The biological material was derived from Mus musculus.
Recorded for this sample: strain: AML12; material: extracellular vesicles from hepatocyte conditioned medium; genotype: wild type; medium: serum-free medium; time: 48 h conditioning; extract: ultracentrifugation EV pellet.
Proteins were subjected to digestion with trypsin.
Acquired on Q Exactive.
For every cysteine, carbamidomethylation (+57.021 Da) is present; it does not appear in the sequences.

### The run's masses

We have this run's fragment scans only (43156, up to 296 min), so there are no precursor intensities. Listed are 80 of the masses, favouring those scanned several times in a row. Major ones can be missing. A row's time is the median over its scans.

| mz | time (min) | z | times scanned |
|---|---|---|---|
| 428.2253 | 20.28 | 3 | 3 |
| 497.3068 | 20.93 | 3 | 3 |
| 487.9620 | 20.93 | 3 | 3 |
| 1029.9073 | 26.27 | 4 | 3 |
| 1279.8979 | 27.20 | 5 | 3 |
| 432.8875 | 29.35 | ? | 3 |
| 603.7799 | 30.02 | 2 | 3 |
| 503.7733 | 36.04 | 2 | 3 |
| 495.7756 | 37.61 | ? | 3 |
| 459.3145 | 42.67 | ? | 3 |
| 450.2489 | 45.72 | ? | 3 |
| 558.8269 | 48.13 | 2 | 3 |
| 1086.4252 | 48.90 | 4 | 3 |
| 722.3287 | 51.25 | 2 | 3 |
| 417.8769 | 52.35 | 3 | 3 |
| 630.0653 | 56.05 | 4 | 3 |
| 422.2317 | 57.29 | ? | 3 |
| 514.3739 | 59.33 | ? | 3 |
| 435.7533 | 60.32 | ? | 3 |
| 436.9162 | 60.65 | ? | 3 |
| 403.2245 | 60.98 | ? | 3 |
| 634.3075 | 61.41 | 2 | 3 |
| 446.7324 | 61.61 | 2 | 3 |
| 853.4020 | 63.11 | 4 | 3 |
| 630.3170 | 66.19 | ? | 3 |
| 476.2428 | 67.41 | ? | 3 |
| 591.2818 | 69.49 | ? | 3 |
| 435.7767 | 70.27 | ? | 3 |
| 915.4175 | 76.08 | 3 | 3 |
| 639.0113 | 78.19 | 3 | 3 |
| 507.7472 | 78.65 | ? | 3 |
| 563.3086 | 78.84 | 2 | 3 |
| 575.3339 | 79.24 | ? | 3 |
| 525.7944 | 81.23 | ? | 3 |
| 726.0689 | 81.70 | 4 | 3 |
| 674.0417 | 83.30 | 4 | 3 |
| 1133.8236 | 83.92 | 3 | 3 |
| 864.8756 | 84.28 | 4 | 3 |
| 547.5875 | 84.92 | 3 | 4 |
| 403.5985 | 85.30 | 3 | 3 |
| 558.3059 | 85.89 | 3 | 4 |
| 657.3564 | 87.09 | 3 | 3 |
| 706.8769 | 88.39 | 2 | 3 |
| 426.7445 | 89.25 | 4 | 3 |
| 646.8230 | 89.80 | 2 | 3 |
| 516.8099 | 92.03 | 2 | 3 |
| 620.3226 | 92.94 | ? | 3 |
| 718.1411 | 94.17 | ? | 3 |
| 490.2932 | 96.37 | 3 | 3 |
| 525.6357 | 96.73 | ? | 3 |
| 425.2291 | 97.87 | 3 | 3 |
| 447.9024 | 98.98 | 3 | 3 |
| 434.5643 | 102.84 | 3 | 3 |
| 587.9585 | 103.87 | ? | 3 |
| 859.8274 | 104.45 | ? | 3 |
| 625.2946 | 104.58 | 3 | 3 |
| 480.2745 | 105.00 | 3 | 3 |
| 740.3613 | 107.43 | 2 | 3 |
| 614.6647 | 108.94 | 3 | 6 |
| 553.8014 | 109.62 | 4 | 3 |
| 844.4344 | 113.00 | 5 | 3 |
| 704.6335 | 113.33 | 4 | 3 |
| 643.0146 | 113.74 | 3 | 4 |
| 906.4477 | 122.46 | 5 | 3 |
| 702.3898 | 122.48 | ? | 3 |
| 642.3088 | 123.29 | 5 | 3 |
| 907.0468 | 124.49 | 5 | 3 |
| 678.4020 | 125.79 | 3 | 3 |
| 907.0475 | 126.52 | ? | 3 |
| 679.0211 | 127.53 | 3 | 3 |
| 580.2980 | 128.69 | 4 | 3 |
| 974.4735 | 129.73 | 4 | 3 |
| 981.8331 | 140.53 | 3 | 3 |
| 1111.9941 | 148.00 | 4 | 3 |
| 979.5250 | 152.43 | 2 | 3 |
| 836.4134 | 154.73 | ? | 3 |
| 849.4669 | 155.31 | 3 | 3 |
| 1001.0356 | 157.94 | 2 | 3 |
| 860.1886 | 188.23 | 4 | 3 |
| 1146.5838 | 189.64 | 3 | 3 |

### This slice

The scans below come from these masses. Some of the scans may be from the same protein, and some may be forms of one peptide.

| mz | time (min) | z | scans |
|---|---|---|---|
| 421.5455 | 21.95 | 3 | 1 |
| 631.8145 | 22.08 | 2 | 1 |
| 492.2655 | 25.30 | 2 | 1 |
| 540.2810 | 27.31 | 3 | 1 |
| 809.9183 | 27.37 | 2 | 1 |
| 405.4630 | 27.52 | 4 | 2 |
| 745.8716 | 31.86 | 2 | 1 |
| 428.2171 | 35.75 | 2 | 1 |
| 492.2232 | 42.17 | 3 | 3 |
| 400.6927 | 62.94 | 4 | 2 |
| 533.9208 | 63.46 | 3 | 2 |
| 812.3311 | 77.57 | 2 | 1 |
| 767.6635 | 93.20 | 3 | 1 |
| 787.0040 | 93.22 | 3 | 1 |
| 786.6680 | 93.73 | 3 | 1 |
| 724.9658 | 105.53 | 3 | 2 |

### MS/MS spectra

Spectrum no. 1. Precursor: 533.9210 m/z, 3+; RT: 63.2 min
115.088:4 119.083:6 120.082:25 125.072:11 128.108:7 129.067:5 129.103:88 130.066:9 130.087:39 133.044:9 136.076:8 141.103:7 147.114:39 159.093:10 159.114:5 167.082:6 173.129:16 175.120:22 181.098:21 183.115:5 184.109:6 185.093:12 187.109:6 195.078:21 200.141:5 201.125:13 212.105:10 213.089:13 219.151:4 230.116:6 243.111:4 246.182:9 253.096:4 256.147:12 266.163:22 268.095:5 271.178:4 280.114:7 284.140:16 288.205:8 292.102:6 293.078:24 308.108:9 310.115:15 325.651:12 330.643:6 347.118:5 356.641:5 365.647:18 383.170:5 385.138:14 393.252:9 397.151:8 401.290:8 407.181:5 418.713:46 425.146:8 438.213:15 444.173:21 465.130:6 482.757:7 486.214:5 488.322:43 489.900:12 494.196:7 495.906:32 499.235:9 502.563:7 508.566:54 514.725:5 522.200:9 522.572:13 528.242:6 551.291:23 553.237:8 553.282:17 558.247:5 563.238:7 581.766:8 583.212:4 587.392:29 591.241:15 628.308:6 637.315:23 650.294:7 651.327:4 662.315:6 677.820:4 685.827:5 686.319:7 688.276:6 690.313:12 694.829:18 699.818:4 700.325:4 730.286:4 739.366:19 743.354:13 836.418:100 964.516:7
Peak assignments:
836.418: y6
129.103: y1-18
418.713: y6(2+)
147.114: y1
130.087: y1-17
495.906: y12(3+)
120.082: imm. F
637.315: y10(2+)
551.291: y8(2+)
444.173: internal PWC
195.078: b2-17
739.366: y5
694.829: y11(2+)
553.282: y4
310.115: b6-17(2+)
438.213: internal GDHK
591.241: internal PWCF
385.138: internal PDGD
743.354: y12(2+)
690.313: internal PWCFV
159.093: imm. W
212.105: b2
133.044: imm. C(cam)
246.182: y2
522.200: internal PDGDH
393.252: y3
425.146: internal DGDH
686.319: y11-17(2+)
964.516: y7
482.757: y7(2+)
650.294: internal PDGDHK
184.109: a2
628.308: y10-18(2+)
528.242: prec-17(3+)
685.827: y11-18(2+)
Proposed sequence: NPDGDHKPWCFVK
ID confidence: 99%
Next best: none

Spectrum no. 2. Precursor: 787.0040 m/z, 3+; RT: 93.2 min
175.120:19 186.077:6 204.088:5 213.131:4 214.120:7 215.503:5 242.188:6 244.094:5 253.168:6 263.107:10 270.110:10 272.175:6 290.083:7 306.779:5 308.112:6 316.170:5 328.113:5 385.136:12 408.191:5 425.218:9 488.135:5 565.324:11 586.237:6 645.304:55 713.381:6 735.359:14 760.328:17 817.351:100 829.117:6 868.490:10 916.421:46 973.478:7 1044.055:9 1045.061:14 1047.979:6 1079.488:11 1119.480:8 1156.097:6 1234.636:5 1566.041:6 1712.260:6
Peak assignments:
817.351: y7
645.304: y5
916.421: y8
175.120: y1
760.328: y6
735.359: b6
385.136: internal GPDD
1079.488: y9
270.110: internal GPD
425.218: y3
1119.480: b10
290.083: internal CE
316.170: b3-17
408.191: y3-17
Proposed sequence: GKFCEIGPDDCYVGDGYSYR via the M+1 peak
ID confidence: 90%
Next best: none

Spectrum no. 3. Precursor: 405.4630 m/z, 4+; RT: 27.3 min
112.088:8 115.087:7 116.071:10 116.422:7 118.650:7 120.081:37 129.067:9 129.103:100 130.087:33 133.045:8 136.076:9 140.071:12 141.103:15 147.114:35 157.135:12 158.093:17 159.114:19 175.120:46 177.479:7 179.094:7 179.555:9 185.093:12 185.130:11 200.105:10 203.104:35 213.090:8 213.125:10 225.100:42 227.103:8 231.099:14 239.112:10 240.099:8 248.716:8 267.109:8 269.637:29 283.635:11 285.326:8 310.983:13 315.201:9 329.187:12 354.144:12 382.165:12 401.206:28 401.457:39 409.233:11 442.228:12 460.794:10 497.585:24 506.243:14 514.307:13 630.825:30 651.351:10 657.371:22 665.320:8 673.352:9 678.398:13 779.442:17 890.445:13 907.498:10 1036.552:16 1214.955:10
Peak assignments:
129.103: y1-18
401.457: prec-17(4+) iso1
120.081: imm. F
147.114: y1
130.087: y1-17
630.825: y10(2+)
401.206: prec-17(4+)
497.585: y12(3+)
779.442: y6
1036.552: y8
678.398: y5
514.307: y4-17
354.144: internal ESH
283.635: b5-17(2+)
907.498: y7
213.125: b2-17
112.088: imm. R-17
Proposed sequence: KTESHEQTFRVEK
ID confidence: 99%
Next best: none

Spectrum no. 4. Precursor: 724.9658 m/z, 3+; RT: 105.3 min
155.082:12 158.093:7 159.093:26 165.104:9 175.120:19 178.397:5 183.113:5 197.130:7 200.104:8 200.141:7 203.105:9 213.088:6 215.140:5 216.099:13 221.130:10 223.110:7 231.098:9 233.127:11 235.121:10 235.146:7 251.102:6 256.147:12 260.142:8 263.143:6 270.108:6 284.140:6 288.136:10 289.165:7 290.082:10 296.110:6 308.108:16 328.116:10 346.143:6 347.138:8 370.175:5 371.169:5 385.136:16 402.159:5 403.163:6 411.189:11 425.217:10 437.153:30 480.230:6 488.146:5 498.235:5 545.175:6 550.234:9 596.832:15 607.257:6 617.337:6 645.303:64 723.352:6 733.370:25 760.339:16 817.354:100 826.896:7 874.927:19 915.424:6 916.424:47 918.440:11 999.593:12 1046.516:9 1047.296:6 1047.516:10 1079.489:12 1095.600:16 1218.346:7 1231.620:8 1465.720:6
Peak assignments:
817.354: y7
645.303: y5
916.424: y8
437.153: b3
175.120: y1
308.108: b2
760.339: y6
385.136: internal GPDD
1079.489: y9
155.082: internal GP
425.217: y3
290.082: internal CE
328.116: internal PDD
550.234: b4
223.110: internal YS-28
158.093: y1-17
270.108: internal GPD
607.257: b5
213.088: internal PD
251.102: internal YS
488.146: internal PDDC
Proposed sequence: FCEIGPDDCYVGDGYSYR
ID confidence: 99%
Next best: none

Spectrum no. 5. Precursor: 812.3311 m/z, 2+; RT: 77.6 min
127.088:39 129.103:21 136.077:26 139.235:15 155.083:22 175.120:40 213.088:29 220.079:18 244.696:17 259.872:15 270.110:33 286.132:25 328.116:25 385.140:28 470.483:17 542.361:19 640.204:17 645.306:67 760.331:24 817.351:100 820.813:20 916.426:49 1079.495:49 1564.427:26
Against scan 4, the neutral mass is about 549.23 Da lighter. The peaks in common include scan 4's y1, y5, y6, y7, y8 and y9.
Peak assignments:
817.351: y7
645.306: y5
1079.495: y9
916.426: y8
175.120: y1
127.088: a2
270.110: b3
213.088: internal PD
385.140: b4
136.077: imm. Y
328.116: internal PDD
760.331: y6
155.083: b2
Proposed sequence: GPDDCYVGDGYSYR
ID confidence: 99%
Next best: none

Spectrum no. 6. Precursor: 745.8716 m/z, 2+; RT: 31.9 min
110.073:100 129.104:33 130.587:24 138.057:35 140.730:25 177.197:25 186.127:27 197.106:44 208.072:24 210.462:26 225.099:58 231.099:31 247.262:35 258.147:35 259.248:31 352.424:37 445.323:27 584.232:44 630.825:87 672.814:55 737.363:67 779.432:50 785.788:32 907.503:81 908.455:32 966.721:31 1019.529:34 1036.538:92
Compared with scan 3, this peptide measures about 128.09 Da lighter. Recurring here: that scan's y6, y7, y8 and y10(2+).
Peak assignments:
110.073: imm. H
1036.538: y8
630.825: y10(2+)
907.503: y7
737.363: prec-17(2+)
225.099: internal SH
672.814: b11(2+)
779.432: y6
584.232: b5
197.106: internal SH-28
258.147: y2-18
1019.529: y8-17
129.104: y1-18
231.099: b2
Proposed sequence: TESHEQTFRVEK
ID confidence: 90%
Next best: none

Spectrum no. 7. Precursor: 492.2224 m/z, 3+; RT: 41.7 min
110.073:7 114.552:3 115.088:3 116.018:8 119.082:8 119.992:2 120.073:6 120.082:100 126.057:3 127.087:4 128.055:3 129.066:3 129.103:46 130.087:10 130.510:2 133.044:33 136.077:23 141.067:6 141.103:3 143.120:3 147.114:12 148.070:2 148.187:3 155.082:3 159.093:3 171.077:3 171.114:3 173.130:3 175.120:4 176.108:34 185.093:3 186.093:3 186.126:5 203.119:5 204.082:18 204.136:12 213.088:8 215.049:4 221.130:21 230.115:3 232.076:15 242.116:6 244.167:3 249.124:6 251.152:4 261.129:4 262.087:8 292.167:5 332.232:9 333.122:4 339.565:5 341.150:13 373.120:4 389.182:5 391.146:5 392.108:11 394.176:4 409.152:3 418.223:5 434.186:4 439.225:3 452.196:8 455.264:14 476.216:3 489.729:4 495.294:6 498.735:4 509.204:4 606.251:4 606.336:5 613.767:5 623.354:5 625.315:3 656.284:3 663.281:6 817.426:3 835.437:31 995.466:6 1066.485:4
Peak assignments:
120.082: imm. F
129.103: y1-18
133.044: imm. C(cam)
835.437: y7
136.077: imm. Y
221.130: a2
204.082: internal CA-28
232.076: internal CA
341.150: internal PDQ
147.114: y1
204.136: y2
392.108: internal CAC
130.087: y1-17
332.232: y3
262.087: internal TC
213.088: internal PD
995.466: y8
249.124: b2
495.294: y4
613.767: y10(2+)
418.223: y7(2+)
623.354: y5
186.126: y2-18
391.146: b3-18
606.336: y5-17
292.167: internal YK
1066.485: y9
489.729: y8-17(2+)
373.120: internal CPD
333.122: internal TCA
817.426: y7-18
409.152: b3
185.093: internal PD-28
Proposed sequence: FTCACPDQYKGK
ID confidence: 99%
Next best: none

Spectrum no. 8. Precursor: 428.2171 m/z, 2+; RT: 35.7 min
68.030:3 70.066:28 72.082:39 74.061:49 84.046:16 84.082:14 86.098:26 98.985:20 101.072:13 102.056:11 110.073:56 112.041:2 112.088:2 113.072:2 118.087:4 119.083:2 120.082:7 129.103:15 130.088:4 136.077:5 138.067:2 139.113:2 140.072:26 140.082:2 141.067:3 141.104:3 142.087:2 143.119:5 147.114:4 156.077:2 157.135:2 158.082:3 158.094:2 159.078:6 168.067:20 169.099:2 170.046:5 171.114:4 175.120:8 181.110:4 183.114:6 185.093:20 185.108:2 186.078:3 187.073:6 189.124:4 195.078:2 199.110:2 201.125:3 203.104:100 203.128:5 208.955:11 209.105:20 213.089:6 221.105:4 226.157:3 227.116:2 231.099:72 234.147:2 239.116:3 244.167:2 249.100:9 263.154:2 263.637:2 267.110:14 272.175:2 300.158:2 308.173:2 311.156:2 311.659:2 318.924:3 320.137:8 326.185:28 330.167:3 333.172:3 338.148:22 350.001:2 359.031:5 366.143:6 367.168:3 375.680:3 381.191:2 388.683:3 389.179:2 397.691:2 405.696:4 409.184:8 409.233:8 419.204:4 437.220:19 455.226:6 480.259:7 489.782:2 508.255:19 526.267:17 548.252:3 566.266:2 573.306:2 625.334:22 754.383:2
Peak assignments:
203.104: a2
231.099: b2
110.073: imm. H
74.061: a1
72.082: imm. V
326.185: y3
338.148: internal AEH
625.334: y6
209.105: internal HA
437.220: y4-18
508.255: y5-18
526.267: y5
84.046: imm. E-18
267.110: internal EH
102.056: imm. E
249.100: internal EH-18
409.184: internal AEHA
320.137: internal AEH-18
455.226: y4
213.089: b2-18
171.114: y2-18
181.110: internal HA-28
118.087: y1
189.124: y2
330.167: b3
239.116: internal EH-28
263.637: y5(2+)
308.173: y3-18
754.383: y7
300.158: internal EVA
Proposed sequence: TEVAEHAV
ID confidence: 99%
Next best: none

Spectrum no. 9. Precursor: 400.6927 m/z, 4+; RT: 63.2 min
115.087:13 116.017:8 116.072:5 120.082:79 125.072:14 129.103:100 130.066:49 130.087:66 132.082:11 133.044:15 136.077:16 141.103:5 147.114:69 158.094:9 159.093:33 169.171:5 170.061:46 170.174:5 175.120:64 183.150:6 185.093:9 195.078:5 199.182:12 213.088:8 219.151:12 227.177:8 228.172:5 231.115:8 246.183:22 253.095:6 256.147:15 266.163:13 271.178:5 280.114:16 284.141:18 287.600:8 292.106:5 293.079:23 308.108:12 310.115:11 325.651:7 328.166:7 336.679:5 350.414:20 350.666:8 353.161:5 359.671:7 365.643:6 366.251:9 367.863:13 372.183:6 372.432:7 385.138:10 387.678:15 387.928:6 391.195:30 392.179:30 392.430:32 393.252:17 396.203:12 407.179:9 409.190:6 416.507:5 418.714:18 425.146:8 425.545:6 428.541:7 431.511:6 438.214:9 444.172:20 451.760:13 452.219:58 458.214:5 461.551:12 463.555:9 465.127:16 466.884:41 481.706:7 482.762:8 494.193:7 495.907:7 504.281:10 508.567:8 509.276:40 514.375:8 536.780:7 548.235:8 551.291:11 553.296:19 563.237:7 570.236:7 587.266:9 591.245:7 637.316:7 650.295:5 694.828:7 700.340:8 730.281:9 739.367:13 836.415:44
The same neutral mass as scan 1, at another charge and at about the same time. The peaks in common include scan 1's y5, y6, y6(2+), y7(2+), y8(2+), y10(2+), y11(2+) and y12(3+).
Peak assignments:
129.103: y1-18
120.082: imm. F
147.114: y1
130.087: y1-17
836.415: y6
159.093: imm. W
246.183: y2
444.172: internal PWC
418.714: y6(2+)
393.252: y3
133.044: imm. C(cam)
739.367: y5
367.863: y8(3+)
551.291: y8(2+)
310.115: b6-17(2+)
385.138: internal PDGD
438.214: internal GDHK
463.555: y11(3+)
407.179: internal CFV
425.146: internal DGDH
482.762: y7(2+)
372.432: y12(4+) iso1
495.907: y12(3+)
637.316: y10(2+)
591.245: internal PWCF
694.828: y11(2+)
372.183: y12(4+)
195.078: b2-17
650.295: internal PDGDHK
228.172: y2-18
Proposed sequence: NPDGDHKPWCFVK
ID confidence: 99%
Next best: none

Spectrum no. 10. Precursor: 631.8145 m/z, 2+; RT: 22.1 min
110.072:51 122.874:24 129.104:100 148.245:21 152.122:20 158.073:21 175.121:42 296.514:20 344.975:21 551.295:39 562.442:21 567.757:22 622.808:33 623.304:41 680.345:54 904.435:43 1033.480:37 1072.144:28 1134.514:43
Peak assignments:
680.345: y5
110.072: imm. H
1134.514: y9
904.435: y7
175.121: y1
623.304: prec-17(2+)
551.295: y4
1033.480: y8
622.808: prec-18(2+)
567.757: y9(2+)
Proposed sequence: KTESHEQTFR
ID confidence: 99%
Next best: none

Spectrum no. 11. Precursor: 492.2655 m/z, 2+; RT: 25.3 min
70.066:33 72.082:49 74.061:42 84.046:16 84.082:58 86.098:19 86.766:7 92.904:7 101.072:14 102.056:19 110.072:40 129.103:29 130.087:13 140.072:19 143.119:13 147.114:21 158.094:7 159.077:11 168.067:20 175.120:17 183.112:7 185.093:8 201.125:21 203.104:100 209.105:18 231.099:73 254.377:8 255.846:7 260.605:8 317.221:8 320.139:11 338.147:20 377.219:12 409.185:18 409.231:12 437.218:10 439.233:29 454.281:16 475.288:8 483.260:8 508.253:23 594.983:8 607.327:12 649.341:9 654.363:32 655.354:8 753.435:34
Compared with scan 8, this peptide measures about 128.10 Da heavier. The peaks in common include that scan's b2. Moved by the same mass: that scan's y2 to 317.221 (y3 here), y3 to 454.281 (y4 here), y5 to 654.363 (y6 here), y6 to 753.435 (y7 here).
Peak assignments:
203.104: a2
231.099: b2
84.082: imm. K-17
72.082: imm. V
74.061: a1
110.072: imm. H
753.435: y7
654.363: y6
129.103: y1-18
147.114: y1
338.147: internal AEH
102.056: imm. E
209.105: internal HA
409.185: internal AEHA
84.046: imm. E-18
454.281: y4
130.087: y1-17
377.219: y7(2+)
320.139: internal AEH-18
437.218: internal VAEH
483.260: prec-18(2+)
317.221: y3
Proposed sequence: TEVAEHAVK
ID confidence: 98%
Next best: none

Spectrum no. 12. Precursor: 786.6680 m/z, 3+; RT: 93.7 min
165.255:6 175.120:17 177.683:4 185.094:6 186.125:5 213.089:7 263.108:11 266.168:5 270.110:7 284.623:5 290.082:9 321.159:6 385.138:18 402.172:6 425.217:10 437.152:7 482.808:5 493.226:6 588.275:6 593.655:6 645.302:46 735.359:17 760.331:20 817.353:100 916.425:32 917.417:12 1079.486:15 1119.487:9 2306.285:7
Against scan 4, this peptide measures about 185.11 Da heavier. Shared peaks include that scan's y1, y3, y5, y6, y7, y8 and y9. Shifted by that mass: scan 4's b2 to 493.226 (b4 here), b4 to 735.359 (b6 here).
Peak assignments:
817.353: y7
645.302: y5
916.425: y8
760.331: y6
385.138: internal GPDD
735.359: b6
175.120: y1
1079.486: y9
425.217: y3
290.082: internal CE
1119.487: b10
213.089: internal PD
437.152: internal FCE
270.110: internal GPD
321.159: y2-17
588.275: y4
493.226: b4
185.094: internal PD-28
186.125: b2
Proposed sequence: GKFCEIGPDDCYVGDGYSYR
ID confidence: 99%
Next best: none

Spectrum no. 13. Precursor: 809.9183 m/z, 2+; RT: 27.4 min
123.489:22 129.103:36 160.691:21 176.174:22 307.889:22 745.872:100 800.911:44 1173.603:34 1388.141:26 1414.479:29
Peak assignments:
745.872: y12(2+)
800.911: prec-18(2+)
129.103: y1-18
1173.603: y9
Proposed sequence: KTESHEQTFRVEK
ID confidence: 60%
Next best: none

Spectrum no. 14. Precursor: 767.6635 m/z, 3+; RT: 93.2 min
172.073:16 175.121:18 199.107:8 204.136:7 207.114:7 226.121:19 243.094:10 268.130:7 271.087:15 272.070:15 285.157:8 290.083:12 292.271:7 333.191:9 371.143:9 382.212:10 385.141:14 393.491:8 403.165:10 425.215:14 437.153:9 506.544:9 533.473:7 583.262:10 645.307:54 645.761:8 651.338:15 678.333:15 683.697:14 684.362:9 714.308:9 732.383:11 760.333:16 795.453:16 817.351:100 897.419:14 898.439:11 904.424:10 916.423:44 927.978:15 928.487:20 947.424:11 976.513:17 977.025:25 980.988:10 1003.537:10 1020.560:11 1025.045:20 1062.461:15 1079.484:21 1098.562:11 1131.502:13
Relative to scan 12, this peptide measures about 57.01 Da lighter. Shared peaks include scan 12's y1, y3, y5, y6, y7, y8 and y9. Moved by the same mass: that scan's b6 to 678.333 (b5 here), b10 to 1062.461 (b9 here).
Peak assignments:
817.351: y7
645.307: y5
916.423: y8
1079.484: y9
175.121: y1
760.333: y6
1062.461: b9
678.333: b5
385.141: internal GPDD
425.215: y3
947.424: b8
403.165: internal CEI
437.153: internal FCE
Proposed sequence: KFCEIGPDDCYVGDGYSYR
ID confidence: 99%
Next best: none

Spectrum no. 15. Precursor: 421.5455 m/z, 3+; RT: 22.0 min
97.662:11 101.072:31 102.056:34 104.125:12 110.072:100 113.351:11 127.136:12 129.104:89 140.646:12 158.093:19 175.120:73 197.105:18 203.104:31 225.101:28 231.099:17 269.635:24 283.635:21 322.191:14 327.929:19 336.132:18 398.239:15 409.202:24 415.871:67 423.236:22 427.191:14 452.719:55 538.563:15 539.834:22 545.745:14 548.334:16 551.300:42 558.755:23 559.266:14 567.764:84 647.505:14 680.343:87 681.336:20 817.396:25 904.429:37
The same neutral mass as scan 10, in a different charge state and at about the same time. Shared peaks include scan 10's y1, y4, y5, y7 and y9(2+).
Peak assignments:
110.072: imm. H
680.343: y5
567.764: y9(2+)
175.120: y1
415.871: prec-17(3+)
452.719: y7(2+)
551.300: y4
904.429: y7
102.056: imm. E
101.072: imm. Q
203.104: internal TE-28
225.101: internal SH
817.396: y6
409.202: y6(2+)
558.755: y9-18(2+)
423.236: y3
283.635: b5-17(2+)
158.093: y1-17
197.105: internal SH-28
231.099: internal TE
322.191: y2
Proposed sequence: KTESHEQTFR
ID confidence: 99%
Next best: none

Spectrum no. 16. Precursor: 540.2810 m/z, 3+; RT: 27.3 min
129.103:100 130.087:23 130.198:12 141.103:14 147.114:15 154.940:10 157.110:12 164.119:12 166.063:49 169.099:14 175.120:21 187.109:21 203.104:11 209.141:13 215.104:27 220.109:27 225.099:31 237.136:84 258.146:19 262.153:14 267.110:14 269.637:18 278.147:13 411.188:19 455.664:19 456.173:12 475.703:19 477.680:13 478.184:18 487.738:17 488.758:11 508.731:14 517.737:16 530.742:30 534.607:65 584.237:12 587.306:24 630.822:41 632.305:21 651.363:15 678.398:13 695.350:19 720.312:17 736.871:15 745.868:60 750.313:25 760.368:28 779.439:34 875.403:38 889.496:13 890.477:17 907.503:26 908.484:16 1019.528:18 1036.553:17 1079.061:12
The same neutral mass as scan 3, at another charge and at about the same time. Recurring here: that scan's y1, y5, y6, y7, y8 and y10(2+).
Peak assignments:
129.103: y1-18
534.607: prec-17(3+)
745.868: y12(2+)
630.822: y10(2+)
779.439: y6
215.104: b4-17(2+)
907.503: y7
587.306: y9(2+)
130.087: y1-17
695.350: y11(2+)
258.146: y2-18
1019.528: y8-17
1036.553: y8
890.477: y7-17
736.871: b12(2+)
147.114: y1
889.496: y7-18
678.398: y5
Proposed sequence: KTESHEQTFRVEK
ID confidence: 99%
Next best: none

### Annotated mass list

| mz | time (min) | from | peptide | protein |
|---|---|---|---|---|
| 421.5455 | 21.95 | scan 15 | KTESHEQTFR | Habp2 |
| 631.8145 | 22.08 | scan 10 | KTESHEQTFR | Habp2 |
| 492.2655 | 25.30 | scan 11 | TEVAEHAVK | Habp2 |
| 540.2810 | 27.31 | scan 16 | KTESHEQTFRVEK | Habp2 |
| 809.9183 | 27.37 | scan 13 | KTESHEQTFRVEK (uncertain) | Habp2, if the peptide is right |
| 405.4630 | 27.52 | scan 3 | KTESHEQTFRVEK | Habp2 |
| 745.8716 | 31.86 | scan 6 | TESHEQTFRVEK | Habp2 |
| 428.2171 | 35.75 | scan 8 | TEVAEHAV | Habp2 |
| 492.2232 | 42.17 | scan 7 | FTCACPDQYKGK | Habp2 |
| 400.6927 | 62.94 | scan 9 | NPDGDHKPWCFVK | Habp2 |
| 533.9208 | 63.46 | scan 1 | NPDGDHKPWCFVK | Habp2 |
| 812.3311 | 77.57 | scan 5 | GPDDCYVGDGYSYR | Habp2 |
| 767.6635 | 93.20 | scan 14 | KFCEIGPDDCYVGDGYSYR | Habp2 |
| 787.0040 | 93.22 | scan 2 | GKFCEIGPDDCYVGDGYSYR via the M+1 peak | Habp2 |
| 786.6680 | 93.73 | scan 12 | GKFCEIGPDDCYVGDGYSYR | Habp2 |
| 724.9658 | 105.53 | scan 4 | FCEIGPDDCYVGDGYSYR | Habp2 |

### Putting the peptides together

- Scans 1, 2, 3, 4, 5, 6, 7, 8, 9, 10, 11, 12, 14, 15 and 16: 11 peptides of Factor VII-activating protease (Habp2, Q8K0D2). These scans cover residues 172-201, 246-258, 302-310 and 380-392 of its 558 residues. Scan 13 may belong here too.